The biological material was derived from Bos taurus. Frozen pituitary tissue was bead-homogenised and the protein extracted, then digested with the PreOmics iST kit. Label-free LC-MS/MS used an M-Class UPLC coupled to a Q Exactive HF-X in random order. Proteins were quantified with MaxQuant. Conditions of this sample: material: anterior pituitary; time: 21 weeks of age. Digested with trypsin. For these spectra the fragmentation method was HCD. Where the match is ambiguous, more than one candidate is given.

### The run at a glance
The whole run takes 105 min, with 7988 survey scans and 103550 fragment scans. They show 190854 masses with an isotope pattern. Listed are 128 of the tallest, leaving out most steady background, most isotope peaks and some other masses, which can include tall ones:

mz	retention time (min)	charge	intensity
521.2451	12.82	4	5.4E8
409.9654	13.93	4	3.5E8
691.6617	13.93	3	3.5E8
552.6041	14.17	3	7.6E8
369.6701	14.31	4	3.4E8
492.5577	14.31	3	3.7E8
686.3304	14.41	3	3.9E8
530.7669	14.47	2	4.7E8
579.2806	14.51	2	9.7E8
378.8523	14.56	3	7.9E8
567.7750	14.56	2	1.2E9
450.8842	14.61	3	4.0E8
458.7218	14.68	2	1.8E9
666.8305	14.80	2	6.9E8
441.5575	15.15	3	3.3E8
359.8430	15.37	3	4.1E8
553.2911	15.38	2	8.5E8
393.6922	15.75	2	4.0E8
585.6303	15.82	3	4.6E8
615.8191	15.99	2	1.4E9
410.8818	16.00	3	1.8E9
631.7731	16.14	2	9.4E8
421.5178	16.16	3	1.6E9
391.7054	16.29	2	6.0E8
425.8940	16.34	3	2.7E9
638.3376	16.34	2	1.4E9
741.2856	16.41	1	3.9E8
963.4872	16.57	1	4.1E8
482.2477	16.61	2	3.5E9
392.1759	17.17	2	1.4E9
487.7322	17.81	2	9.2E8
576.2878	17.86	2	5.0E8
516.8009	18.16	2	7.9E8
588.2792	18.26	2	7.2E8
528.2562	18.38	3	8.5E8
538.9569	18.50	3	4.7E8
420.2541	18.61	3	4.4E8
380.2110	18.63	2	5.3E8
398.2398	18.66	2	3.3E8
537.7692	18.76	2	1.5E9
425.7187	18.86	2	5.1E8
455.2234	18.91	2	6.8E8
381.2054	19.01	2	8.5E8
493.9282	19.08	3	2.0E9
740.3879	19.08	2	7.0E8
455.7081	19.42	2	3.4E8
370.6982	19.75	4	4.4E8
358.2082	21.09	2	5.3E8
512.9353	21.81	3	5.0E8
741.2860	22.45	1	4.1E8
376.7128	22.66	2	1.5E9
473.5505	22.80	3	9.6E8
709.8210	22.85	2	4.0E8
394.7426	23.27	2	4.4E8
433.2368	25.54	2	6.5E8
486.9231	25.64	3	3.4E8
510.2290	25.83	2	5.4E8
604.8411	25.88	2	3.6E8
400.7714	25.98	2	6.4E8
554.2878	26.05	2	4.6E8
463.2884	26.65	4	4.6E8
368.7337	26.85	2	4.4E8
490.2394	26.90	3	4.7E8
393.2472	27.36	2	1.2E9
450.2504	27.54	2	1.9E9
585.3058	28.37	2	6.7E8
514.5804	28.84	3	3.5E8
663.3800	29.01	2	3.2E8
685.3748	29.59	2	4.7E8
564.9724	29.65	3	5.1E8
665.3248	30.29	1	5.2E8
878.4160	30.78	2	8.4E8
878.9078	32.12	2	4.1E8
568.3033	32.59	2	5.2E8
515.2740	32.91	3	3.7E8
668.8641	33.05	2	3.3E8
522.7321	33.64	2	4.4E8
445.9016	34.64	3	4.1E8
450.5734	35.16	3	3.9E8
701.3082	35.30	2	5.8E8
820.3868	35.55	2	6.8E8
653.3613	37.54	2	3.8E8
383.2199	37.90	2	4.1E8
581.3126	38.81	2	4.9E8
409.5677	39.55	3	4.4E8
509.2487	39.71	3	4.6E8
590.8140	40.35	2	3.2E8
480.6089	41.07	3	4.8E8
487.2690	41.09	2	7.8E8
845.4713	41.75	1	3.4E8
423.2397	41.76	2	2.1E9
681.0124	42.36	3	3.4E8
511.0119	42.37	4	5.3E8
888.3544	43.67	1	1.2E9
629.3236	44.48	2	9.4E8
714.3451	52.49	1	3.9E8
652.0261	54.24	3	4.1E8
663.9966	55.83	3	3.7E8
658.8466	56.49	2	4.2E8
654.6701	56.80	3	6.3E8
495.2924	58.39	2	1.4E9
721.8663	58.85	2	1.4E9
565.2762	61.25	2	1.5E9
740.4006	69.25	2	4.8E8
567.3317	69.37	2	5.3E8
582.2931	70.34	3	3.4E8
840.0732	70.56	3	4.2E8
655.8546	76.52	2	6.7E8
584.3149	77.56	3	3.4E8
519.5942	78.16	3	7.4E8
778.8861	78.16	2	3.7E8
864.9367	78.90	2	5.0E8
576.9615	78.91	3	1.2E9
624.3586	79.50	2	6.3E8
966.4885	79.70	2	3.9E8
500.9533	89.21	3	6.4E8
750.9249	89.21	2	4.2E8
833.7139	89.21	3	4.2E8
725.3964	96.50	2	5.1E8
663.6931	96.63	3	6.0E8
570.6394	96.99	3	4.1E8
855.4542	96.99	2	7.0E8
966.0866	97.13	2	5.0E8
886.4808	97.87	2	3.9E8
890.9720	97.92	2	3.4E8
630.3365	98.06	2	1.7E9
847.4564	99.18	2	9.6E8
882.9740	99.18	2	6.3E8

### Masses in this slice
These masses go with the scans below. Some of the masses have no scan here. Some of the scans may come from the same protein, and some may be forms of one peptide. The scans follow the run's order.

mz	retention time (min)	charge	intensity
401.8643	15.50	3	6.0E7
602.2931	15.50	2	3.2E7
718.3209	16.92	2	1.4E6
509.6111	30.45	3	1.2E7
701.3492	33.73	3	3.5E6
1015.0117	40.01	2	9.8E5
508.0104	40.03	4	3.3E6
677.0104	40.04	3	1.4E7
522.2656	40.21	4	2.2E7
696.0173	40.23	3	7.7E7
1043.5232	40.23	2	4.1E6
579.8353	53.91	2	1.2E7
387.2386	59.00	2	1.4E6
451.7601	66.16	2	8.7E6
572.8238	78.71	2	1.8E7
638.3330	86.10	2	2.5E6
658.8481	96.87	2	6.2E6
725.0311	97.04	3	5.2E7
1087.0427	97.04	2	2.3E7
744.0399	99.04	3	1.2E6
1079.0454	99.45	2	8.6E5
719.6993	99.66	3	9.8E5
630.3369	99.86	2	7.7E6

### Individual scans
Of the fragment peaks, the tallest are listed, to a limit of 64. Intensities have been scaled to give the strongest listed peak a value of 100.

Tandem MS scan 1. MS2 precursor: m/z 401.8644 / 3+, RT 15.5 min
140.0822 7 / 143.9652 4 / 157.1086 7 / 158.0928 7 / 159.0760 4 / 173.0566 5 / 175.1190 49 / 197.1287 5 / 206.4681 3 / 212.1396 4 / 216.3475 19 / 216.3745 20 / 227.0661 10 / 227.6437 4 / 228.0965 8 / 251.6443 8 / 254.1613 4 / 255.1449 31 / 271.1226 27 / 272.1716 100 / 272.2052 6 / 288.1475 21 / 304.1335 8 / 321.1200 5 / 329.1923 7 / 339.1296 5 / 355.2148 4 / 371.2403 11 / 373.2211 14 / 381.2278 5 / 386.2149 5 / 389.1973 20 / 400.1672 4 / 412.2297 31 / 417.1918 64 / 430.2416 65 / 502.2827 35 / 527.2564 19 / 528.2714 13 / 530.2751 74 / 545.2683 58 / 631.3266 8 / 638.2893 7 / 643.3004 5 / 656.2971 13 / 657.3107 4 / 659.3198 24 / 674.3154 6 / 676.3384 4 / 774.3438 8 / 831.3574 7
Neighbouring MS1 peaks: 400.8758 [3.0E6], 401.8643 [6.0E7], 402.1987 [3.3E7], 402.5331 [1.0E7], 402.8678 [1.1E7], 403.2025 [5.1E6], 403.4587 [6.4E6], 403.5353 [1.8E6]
Leading candidate: MRELEDGTPR
Estimated confidence: 99%
Fragment assignments:
157.1086	y1-H2O
158.0928	y1-NH3
159.0760	int GT
173.0566	int DG
175.1190	y1
254.1613	y2-H2O
255.1449	y2-NH3
271.1226	b2-NH3
272.1716	y2
288.1475	b2
373.2211	y3
389.1973	a3
400.1672	b3-NH3
412.2297	y4-H2O
417.1918	b3
430.2416	y4
502.2827	a4
527.2564	y5-H2O
530.2751	b4
545.2683	y5
631.3266	a5
656.2971	y6-H2O
659.3198	b5
674.3154	y6
774.3438	b6
831.3574	b7

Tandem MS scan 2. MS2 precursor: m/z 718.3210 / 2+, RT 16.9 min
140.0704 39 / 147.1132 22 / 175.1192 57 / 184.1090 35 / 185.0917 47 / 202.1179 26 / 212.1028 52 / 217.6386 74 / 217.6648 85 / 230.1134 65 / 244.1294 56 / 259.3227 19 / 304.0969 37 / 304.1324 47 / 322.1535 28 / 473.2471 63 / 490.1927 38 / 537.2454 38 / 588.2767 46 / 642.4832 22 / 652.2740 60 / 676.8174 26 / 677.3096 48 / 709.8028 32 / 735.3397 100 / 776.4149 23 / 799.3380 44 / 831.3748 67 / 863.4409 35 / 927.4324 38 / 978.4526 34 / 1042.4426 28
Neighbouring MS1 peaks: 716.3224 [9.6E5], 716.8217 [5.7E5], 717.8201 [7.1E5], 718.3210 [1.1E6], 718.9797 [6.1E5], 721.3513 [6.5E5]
Leading candidate: QTYDKFDTNM[Oxidation]R isolated at M+1
Estimated confidence: 99%
Fragment assignments:
175.1192	y1
202.1179	a2
212.1028	b2-H2O
230.1134	b2
322.1535	y2
473.2471	y4-CH4SO
490.1927	b4-H2O
537.2454	y4
588.2767	y5-CH4SO
652.2740	y5
735.3397	y6-CH4SO
799.3380	y6
863.4409	y7-CH4SO
927.4324	y7

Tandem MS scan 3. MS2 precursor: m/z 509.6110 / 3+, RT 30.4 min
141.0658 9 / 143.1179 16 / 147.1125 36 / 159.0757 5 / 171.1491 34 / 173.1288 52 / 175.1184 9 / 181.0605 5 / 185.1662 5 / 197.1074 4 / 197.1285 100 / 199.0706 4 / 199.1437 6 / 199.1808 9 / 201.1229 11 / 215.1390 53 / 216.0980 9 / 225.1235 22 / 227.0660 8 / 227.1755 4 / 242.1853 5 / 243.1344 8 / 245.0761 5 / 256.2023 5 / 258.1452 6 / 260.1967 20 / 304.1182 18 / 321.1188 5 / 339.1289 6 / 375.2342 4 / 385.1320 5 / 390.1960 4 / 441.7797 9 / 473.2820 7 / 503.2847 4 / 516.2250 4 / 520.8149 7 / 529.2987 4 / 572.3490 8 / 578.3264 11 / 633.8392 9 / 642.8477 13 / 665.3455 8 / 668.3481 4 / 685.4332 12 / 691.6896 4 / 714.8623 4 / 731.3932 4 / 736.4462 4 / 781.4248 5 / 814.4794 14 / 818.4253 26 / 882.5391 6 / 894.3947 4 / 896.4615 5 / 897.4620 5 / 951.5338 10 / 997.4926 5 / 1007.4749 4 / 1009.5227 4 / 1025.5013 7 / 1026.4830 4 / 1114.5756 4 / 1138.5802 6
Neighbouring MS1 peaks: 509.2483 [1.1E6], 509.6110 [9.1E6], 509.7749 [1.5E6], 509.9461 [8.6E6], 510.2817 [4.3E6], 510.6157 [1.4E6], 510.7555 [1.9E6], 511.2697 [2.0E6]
Leading candidate: ELEDGTPRAGQILK
Estimated confidence: 99%
Fragment assignments:
147.1125	y1
215.1390	a2
225.1235	b2-H2O
242.1853	y2-H2O
243.1344	b2
260.1967	y2
441.7797	y8^2
520.8149	y10^2
578.3264	y11^2
633.8392	y12-H2O^2
642.8477	y12^2
1026.4830	b10

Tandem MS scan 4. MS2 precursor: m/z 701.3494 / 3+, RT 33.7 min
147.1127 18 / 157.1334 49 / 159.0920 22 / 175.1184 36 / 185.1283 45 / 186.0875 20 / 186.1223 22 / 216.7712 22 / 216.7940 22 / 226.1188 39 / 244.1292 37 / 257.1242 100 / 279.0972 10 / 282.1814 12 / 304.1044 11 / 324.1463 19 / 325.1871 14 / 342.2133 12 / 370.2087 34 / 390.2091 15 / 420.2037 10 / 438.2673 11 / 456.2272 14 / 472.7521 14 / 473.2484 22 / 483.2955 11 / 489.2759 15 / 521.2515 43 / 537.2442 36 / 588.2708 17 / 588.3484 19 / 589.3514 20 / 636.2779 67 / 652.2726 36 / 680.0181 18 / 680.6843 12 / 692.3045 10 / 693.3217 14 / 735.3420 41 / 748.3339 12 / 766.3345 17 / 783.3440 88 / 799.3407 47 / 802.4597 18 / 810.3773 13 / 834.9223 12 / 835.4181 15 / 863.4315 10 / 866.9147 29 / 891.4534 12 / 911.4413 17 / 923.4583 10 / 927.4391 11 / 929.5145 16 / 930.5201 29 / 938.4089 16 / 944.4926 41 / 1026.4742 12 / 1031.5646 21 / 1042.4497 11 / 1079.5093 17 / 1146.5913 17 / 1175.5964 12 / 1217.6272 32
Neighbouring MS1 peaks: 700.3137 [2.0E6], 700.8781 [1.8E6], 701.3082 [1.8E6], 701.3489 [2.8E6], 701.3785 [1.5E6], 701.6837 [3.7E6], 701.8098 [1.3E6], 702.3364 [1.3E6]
Leading candidate: AGQILK[Carbamidomethyl]QTYDKFDTNM[Oxidation]R
Estimated confidence: 65%
Fragment assignments:
175.1184	y1
257.1242	b3
342.2133	a4
370.2087	b4
473.2484	y4-CH4SO
483.2955	b5
537.2442	y4
588.2708	y5-CH4SO
652.2726	y5
680.0181	precursor-CH4SO^3
735.3420	y6-CH4SO
799.3407	y6
810.3773	y12^2
834.9223	y13-CH4SO^2
835.4181	y13-CH4SO^2 isotope
863.4315	y7-CH4SO
866.9147	y13^2
923.4583	y14^2
927.4391	y7
1042.4497	y8
1175.5964	b10

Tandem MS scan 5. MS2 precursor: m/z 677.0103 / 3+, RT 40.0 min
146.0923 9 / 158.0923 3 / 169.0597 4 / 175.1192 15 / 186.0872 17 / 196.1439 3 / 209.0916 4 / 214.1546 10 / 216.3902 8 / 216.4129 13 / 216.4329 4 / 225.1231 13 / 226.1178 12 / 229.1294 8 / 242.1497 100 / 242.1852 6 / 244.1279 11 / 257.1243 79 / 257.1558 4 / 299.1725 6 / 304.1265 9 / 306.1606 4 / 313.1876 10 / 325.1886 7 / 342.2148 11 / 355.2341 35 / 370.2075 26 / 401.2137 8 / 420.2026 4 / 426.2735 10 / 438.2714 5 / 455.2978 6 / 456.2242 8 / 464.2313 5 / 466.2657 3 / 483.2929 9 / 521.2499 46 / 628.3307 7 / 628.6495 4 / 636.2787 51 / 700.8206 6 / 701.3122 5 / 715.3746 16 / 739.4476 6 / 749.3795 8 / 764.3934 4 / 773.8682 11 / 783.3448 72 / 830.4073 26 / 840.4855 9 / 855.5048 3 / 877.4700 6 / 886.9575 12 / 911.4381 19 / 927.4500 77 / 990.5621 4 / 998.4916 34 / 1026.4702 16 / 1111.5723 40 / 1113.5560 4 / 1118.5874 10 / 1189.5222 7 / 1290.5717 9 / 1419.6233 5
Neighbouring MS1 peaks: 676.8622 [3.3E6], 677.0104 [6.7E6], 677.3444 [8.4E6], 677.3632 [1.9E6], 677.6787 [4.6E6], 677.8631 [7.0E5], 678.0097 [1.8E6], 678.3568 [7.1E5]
Leading candidate: AGQILKQTYDKFDTNMR
Estimated confidence: 99%
Fragment assignments:
158.0923	y1-NH3
175.1192	y1
186.0872	int GQ
214.1546	int QI-CO
229.1294	a3
242.1497	int QI
242.1852	int LK
244.1279	int DK
257.1243	b3
299.1725	int GQI
306.1606	y2
342.2148	a4
355.2341	int QIL
370.2075	b4
420.2026	y3
455.2978	a5
456.2242	y7^2
466.2657	b5-NH3
483.2929	b5
521.2499	y4
636.2787	y5
700.8206	y11-H2O^2
701.3122	y11-NH3^2
739.4476	b7
773.8682	y12^2
783.3448	y6
830.4073	y13^2
840.4855	b8
886.9575	y14^2
911.4381	y7
1026.4702	y8
1118.5874	b10
1189.5222	y9
1290.5717	y10

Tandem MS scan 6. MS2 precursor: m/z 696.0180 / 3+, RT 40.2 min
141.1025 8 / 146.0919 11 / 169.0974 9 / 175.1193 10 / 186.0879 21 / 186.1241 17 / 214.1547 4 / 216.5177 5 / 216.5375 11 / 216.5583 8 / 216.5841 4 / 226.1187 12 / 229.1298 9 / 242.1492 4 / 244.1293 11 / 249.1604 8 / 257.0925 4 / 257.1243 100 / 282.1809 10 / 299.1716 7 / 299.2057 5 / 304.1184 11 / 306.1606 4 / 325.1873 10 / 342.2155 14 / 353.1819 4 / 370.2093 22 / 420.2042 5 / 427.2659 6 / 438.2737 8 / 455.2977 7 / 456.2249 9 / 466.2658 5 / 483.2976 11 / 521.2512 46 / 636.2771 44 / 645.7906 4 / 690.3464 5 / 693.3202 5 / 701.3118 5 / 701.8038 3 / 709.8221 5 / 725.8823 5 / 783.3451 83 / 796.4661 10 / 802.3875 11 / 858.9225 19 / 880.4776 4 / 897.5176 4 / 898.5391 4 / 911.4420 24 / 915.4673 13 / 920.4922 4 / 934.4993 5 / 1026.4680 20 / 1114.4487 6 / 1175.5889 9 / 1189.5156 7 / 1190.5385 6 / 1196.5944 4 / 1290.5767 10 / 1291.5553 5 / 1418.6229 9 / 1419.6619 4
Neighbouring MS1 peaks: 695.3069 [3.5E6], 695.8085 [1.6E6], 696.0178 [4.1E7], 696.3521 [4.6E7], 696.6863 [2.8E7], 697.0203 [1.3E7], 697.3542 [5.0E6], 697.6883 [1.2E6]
Against scan 5, the neutral mass is about 57.02 Da heavier. The peaks in common include that scan's y4, y5, y6, y7, y7^2, y8, y9 and y10. Moved by the same mass, divided by the ion's charge: that scan's b7 to 796.4661, b8 to 897.5176, y12^2 to 802.3875, y13^2 to 858.9225, y14^2 to 915.4673.
Leading candidate: AGQILK[Carbamidomethyl]QTYDKFDTNMR
Estimated confidence: 90%
Fragment assignments:
175.1193	y1
186.0879	int GQ
214.1547	int QI-CO
229.1298	a3
242.1492	int QI
244.1293	int DK
257.1243	b3
299.1716	int GQI
299.2057	int LK[Carbamidomethyl]
306.1606	y2
342.2155	a4
353.1819	b4-NH3
370.2093	b4
420.2042	y3
427.2659	int LK[Carbamidomethyl]Q
455.2977	a5
456.2249	y7^2
466.2658	b5-NH3
483.2976	b5
521.2512	y4
636.2771	y5
645.7906	y10^2
690.3464	precursor-NH3^3
701.3118	y11-NH3^2
709.8221	y11^2
725.8823	b12^2
783.3451	y6
796.4661	b7
802.3875	y12^2
858.9225	y13^2
880.4776	b8-NH3
897.5176	b8
911.4420	y7
915.4673	y14^2
1026.4680	y8
1189.5156	y9
1290.5767	y10
1418.6229	y11

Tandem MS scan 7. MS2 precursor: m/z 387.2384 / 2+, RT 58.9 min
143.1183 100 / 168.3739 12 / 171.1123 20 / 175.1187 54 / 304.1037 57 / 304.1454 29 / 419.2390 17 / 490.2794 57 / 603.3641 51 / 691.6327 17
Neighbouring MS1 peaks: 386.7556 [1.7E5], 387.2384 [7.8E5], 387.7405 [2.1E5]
Leading candidate: GILALMR
Estimated confidence: 95%
Fragment assignments:
143.1183	a2
171.1123	b2
175.1187	y1
419.2390	y3
490.2794	y4
603.3641	y5

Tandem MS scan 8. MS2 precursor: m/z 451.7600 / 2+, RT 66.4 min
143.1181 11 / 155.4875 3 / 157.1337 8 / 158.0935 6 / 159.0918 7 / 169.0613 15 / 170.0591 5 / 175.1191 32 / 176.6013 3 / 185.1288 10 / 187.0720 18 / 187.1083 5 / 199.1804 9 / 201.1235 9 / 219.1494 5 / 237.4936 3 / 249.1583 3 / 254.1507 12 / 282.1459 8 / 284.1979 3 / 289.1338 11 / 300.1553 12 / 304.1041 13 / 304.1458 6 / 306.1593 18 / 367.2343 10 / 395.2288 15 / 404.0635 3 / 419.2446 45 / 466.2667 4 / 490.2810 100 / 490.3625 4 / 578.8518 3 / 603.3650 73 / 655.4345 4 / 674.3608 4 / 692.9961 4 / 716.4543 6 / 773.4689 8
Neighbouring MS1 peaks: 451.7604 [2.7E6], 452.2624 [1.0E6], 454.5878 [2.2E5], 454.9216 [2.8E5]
Against scan 7, this peptide measures about 129.04 Da heavier. The peaks in common include that scan's y1, y3, y4 and y5. Shifted by that mass: scan 7's b2 to 300.1553 (b3 here).
Leading candidate: EGILALMR
Estimated confidence: 99%
Fragment assignments:
157.1337	int LA-CO
158.0935	y1-NH3
169.0613	b2-H2O
175.1191	y1
185.1288	int LA
187.0720	b2
282.1459	b3-H2O
284.1979	int GIL
289.1338	y2-NH3
300.1553	b3
306.1593	y2
395.2288	b4-H2O
419.2446	y3
466.2667	b5-H2O
490.2810	y4
603.3650	y5
716.4543	y6
773.4689	y7

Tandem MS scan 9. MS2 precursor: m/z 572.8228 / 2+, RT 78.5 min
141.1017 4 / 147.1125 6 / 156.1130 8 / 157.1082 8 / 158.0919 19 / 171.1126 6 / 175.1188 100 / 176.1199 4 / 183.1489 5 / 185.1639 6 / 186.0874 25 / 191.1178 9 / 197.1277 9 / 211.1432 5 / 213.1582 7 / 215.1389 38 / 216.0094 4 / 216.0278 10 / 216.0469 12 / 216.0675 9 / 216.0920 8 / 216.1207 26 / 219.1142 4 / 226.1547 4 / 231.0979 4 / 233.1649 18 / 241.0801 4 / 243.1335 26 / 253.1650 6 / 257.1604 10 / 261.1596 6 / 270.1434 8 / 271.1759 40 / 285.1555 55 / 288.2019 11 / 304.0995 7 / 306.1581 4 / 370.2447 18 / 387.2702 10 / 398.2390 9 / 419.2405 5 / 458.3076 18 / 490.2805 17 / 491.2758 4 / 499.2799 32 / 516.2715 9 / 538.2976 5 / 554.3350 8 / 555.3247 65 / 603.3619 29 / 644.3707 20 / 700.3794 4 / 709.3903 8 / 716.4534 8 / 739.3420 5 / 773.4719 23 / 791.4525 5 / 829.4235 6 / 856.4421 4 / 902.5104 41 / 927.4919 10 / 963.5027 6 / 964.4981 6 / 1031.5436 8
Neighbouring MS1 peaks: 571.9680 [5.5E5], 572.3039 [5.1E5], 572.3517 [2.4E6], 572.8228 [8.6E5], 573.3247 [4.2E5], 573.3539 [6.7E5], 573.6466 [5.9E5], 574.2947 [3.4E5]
Compared with scan 8, the neutral mass is about 242.13 Da heavier. The peaks in common include that scan's y1, y2, y3, y4, y5, y6 and y7.
Leading candidate: LEEGILALMR
Estimated confidence: 99%
Fragment assignments:
157.1082	y1-H2O
158.0919	y1-NH3
175.1188	y1
176.1199	y1 isotope
215.1389	a2
243.1335	b2
306.1581	y2
419.2405	y3
490.2805	y4
516.2715	y9^2
603.3619	y5
716.4534	y6
773.4719	y7
902.5104	y8
1031.5436	y9

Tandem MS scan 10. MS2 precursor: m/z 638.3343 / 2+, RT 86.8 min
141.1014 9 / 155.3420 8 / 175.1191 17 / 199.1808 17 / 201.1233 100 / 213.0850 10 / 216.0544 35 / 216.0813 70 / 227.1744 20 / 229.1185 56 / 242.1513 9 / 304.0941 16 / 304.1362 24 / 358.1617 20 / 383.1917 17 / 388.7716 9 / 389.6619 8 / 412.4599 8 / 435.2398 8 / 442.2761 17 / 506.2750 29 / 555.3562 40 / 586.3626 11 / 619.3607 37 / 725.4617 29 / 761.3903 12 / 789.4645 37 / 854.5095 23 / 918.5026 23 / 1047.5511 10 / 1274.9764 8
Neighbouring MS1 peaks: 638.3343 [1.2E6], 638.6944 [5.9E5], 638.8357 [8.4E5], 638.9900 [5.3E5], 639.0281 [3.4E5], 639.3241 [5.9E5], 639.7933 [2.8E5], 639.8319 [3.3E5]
Leading candidate: DLEEGILALM[Oxidation]R
Estimated confidence: 99%
Fragment assignments:
175.1191	y1
199.1808	int IL-CO
201.1233	a2
227.1744	int IL
229.1185	b2
358.1617	b3
435.2398	y3
442.2761	y4-CH4SO
506.2750	y4
619.3607	y5
789.4645	y7
854.5095	y8-CH4SO
918.5026	y8
1047.5511	y9

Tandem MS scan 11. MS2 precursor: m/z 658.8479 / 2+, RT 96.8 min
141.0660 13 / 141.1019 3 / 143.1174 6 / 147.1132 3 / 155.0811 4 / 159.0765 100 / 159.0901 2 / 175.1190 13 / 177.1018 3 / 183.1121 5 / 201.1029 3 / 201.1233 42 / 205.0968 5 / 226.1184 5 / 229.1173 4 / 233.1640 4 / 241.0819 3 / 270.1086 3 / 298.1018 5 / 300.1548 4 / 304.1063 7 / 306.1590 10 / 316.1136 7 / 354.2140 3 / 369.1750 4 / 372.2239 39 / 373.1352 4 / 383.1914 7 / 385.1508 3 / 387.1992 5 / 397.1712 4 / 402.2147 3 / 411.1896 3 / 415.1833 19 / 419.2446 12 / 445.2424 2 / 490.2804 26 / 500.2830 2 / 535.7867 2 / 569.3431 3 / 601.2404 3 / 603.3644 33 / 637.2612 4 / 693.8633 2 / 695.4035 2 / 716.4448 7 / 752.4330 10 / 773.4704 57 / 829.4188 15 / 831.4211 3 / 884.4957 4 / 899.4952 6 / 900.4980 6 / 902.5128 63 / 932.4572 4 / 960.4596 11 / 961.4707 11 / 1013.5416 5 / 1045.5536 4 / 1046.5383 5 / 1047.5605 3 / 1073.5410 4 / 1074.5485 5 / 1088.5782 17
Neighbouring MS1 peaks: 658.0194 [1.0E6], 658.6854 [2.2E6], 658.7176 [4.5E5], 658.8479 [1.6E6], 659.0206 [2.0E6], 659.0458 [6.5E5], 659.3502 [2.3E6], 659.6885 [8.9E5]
Relative to scan 10, the neutral mass is about 41.03 Da heavier. The peaks in common include scan 10's b2 and y1. Shifted by that mass: scan 10's y9 to 1088.5782.
Leading candidate: DLE[Carbamidomethyl]EGILALMR
Estimated confidence: 85%
Fragment assignments:
175.1190	y1
201.1233	a2
229.1173	b2
298.1018	int E[Carbamidomethyl]E-H2O
300.1548	int LE[Carbamidomethyl]
306.1590	y2
316.1136	int E[Carbamidomethyl]E
373.1352	int E[Carbamidomethyl]EG
397.1712	b3-H2O
402.2147	y3-NH3
415.1833	b3
419.2446	y3
490.2804	y4
535.7867	y9-H2O^2
601.2404	b5
603.3644	y5
716.4448	y6
773.4704	y7
884.4957	y8-H2O
902.5128	y8
1088.5782	y9

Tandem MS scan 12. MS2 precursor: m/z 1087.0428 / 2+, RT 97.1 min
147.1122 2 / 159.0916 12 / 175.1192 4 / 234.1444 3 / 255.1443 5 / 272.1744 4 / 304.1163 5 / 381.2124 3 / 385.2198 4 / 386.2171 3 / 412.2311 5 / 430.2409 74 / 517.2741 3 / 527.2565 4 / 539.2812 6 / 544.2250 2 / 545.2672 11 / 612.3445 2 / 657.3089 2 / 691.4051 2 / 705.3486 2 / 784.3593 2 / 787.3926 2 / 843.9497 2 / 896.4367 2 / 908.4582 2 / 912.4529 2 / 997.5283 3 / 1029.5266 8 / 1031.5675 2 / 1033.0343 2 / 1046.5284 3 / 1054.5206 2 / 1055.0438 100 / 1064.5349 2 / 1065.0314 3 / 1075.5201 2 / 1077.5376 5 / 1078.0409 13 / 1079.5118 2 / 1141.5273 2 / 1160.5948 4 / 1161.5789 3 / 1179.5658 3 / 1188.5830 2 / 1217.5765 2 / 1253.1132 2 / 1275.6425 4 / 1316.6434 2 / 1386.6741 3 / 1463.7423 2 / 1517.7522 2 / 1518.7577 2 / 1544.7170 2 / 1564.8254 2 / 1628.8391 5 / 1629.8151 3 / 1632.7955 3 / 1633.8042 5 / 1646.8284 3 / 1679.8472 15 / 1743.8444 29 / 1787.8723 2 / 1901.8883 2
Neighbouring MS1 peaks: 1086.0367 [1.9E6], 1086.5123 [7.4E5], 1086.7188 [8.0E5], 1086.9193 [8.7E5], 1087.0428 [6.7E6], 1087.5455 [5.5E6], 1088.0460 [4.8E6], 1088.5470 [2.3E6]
Compared with scan 1, the neutral mass is about 969.50 Da heavier. Recurring here: that scan's y1, y2, y4 and y5. Shifted by that mass: scan 1's b3 to 1386.6741 (b12 here), b5 to 1628.8391 (b14 here), b6 to 1743.8444 (b15 here).
Leading candidate: DLEEGILALM[Oxidation]RELEDGTPR
Estimated confidence: 99%
Fragment assignments:
175.1192	y1
255.1443	y2-NH3
272.1744	y2
412.2311	y4-H2O
430.2409	y4
527.2565	y5-H2O
544.2250	b5
545.2672	y5
657.3089	b6
787.3926	y7
843.9497	y15^2
908.4582	y16^2
997.5283	y18-CH4SO^2
1029.5266	y18^2
1054.5206	y9-H2O
1055.0438	precursor-CH4SO^2
1078.0409	precursor-H2O^2
1386.6741	b12
1564.8254	b14-CH4SO
1628.8391	b14
1679.8472	b15-CH4SO
1743.8444	b15
1901.8883	b17

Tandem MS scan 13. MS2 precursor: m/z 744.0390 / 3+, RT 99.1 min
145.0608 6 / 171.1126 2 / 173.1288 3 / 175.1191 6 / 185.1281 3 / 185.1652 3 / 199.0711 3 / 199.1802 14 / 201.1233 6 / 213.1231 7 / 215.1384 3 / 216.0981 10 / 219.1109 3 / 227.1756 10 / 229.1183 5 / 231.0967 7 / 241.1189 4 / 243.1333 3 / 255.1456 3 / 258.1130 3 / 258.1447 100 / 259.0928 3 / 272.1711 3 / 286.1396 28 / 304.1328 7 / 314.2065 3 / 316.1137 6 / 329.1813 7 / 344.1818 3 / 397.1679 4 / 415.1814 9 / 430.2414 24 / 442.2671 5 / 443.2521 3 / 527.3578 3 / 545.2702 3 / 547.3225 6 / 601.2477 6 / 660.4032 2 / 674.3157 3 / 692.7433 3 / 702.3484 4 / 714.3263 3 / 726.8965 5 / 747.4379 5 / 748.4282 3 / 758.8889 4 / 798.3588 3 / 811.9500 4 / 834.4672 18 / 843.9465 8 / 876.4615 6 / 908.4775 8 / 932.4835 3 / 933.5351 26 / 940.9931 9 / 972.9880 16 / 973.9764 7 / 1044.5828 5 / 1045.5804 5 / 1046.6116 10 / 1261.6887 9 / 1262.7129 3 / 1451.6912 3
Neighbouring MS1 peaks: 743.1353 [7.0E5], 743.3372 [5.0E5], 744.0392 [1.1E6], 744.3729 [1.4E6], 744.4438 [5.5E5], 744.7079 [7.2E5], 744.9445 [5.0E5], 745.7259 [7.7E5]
Against scan 12, this peptide measures about 57.02 Da heavier. Recurring here: scan 12's y1, y2, y4, y5, y15^2 and y16^2. Moved by the same mass: scan 12's b5 to 601.2477, b6 to 714.3263.
Leading candidate: [Carbamidomethyl]-DLEEGILALM[Oxidation]RELEDGTPR
Estimated confidence: 65%
Not ruled out: D[Carbamidomethyl]LEEGILALM[Oxidation]RELEDGTPR (5%)
Positional isomers that this scan does not fully resolve.
Fragment assignments for the first candidate:
145.0608	a1
171.1126	int GI
175.1191	y1
185.1281	int LA
199.1802	int IL-CO
215.1384	int LE-CO
227.1756	int IL
231.0967	int EE-CO
243.1333	int LE
255.1456	y2-NH3
258.1447	a2
259.0928	int EE
272.1711	y2
286.1396	b2
316.1137	int EEG
397.1679	b3-H2O
415.1814	b3
430.2414	y4
545.2702	y5
601.2477	b5
674.3157	y6
702.3484	y12^2
714.3263	b6
726.8965	y13-CH4SO^2
758.8889	y13^2
811.9500	y15-CH4SO^2
843.9465	y15^2
908.4775	y16^2
940.9931	y17-CH4SO^2
972.9880	y17^2

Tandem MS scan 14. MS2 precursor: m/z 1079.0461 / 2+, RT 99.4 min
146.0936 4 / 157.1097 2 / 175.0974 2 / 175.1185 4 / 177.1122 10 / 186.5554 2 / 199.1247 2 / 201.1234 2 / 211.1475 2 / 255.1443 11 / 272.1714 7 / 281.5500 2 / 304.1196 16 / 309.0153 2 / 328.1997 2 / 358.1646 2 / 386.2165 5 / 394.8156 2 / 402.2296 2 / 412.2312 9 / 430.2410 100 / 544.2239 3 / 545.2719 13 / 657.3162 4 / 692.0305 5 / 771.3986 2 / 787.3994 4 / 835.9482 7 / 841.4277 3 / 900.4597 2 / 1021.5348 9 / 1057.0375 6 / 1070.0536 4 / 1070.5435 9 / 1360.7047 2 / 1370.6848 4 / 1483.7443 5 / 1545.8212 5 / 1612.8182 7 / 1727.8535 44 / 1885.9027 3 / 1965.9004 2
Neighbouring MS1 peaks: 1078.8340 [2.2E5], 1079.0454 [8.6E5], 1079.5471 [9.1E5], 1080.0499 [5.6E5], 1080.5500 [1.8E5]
Relative to scan 12, this peptide measures about 15.99 Da lighter. Shared peaks include that scan's b5, b6, y1, y2, y4, y5 and y7. Moved by the same mass, divided by the ion's charge: that scan's b12 to 1370.6848, b14 to 1612.8182, b15 to 1727.8535, b17 to 1885.9027, y15^2 to 835.9482.
Leading candidate: DLEEGILALMRELEDGTPR
Estimated confidence: 99%
Fragment assignments:
157.1097	y1-H2O
175.1185	y1
201.1234	a2
255.1443	y2-NH3
272.1714	y2
358.1646	b3
412.2312	y4-H2O
430.2410	y4
544.2239	b5
545.2719	y5
657.3162	b6
787.3994	y7
835.9482	y15^2
841.4277	b8
900.4597	y16^2
1021.5348	y18^2
1070.0536	precursor-H2O^2
1070.5435	precursor-NH3^2
1370.6848	b12
1483.7443	y13-NH3
1612.8182	b14
1727.8535	b15
1885.9027	b17

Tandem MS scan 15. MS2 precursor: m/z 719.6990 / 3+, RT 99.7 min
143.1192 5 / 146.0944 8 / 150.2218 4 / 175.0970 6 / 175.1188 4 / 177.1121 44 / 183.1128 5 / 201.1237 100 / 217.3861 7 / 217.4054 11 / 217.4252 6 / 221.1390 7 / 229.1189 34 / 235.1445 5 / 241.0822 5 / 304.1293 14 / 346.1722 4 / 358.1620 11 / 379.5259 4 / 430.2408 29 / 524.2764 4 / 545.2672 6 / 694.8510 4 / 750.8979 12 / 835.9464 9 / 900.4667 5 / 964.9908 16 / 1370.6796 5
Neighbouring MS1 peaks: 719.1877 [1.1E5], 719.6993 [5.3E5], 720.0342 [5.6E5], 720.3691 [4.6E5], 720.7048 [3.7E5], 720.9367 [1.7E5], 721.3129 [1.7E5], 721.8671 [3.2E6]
Same neutral mass as scan 14, at another charge and at about the same time. Shared peaks include that scan's b3, b12, y1, y4, y5, y15^2 and y16^2.
Leading candidate: DLEEGILALMRELEDGTPR
Estimated confidence: 90%
Fragment assignments:
175.1188	y1
201.1237	a2
229.1189	b2
358.1620	b3
430.2408	y4
545.2672	y5
750.8979	y13^2
835.9464	y15^2
900.4667	y16^2
964.9908	y17^2
1370.6796	b12

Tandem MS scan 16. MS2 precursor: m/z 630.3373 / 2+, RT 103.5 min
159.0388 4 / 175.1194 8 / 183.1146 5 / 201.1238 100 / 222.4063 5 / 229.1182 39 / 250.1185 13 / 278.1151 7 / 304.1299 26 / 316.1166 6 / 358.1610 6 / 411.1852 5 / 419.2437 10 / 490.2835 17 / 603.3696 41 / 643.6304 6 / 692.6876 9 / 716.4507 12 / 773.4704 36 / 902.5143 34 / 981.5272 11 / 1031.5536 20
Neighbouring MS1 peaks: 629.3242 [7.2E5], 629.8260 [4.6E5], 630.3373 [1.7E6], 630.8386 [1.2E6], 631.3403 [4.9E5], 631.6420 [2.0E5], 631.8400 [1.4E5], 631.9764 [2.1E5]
Against scan 11, this peptide measures about 57.02 Da lighter. Shared peaks include that scan's b2, y1, y3, y4, y5, y6, y7 and y8. Moved by the same mass: that scan's b3 to 358.1610, y9 to 1031.5536.
Leading candidate: DLEEGILALMR
Estimated confidence: 99%
Fragment assignments:
175.1194	y1
201.1238	a2
229.1182	b2
316.1166	int EEG
358.1610	b3
419.2437	y3
490.2835	y4
603.3696	y5
716.4507	y6
773.4704	y7
902.5143	y8
1031.5536	y9

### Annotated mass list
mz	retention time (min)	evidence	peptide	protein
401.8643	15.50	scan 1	MRELEDGTPR	GH1
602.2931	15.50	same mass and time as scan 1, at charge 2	MRELEDGTPR	GH1
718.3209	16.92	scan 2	QTYDKFDTNM[Oxidation]R isolated at M+1	GH1
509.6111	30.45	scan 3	ELEDGTPRAGQILK	GH1
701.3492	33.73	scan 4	AGQILK[Carbamidomethyl]QTYDKFDTNM[Oxidation]R (uncertain)	GH1, if the peptide is right
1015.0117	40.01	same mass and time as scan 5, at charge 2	AGQILKQTYDKFDTNMR	GH1
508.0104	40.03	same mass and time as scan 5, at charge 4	AGQILKQTYDKFDTNMR	GH1
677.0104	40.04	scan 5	AGQILKQTYDKFDTNMR	GH1
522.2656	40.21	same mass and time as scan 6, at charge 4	AGQILK[Carbamidomethyl]QTYDKFDTNMR	GH1
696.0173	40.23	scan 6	AGQILK[Carbamidomethyl]QTYDKFDTNMR	GH1
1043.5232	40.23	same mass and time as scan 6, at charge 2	AGQILK[Carbamidomethyl]QTYDKFDTNMR	GH1
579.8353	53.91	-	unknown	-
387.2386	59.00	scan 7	GILALMR	GH1
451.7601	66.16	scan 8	EGILALMR	GH1
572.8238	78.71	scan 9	LEEGILALMR	GH1
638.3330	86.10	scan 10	DLEEGILALM[Oxidation]R	GH1
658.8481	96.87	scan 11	DLE[Carbamidomethyl]EGILALMR	GH1
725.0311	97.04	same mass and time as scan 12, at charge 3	DLEEGILALM[Oxidation]RELEDGTPR	GH1
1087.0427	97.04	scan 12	DLEEGILALM[Oxidation]RELEDGTPR	GH1
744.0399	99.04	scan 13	[Carbamidomethyl]-DLEEGILALM[Oxidation]RELEDGTPR (uncertain)	GH1, if the peptide is right
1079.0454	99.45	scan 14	DLEEGILALMRELEDGTPR	GH1
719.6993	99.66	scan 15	DLEEGILALMRELEDGTPR	GH1
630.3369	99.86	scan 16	DLEEGILALMR	GH1

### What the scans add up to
- Scans 1, 2, 3, 5, 6, 7, 8, 9, 10, 11, 12, 14, 15 and 16: 9 peptides of Somatotropin (GH1, P01246). These scans cover residues 141-176 of its 217 residues. Scans 4 and 13 may belong here too.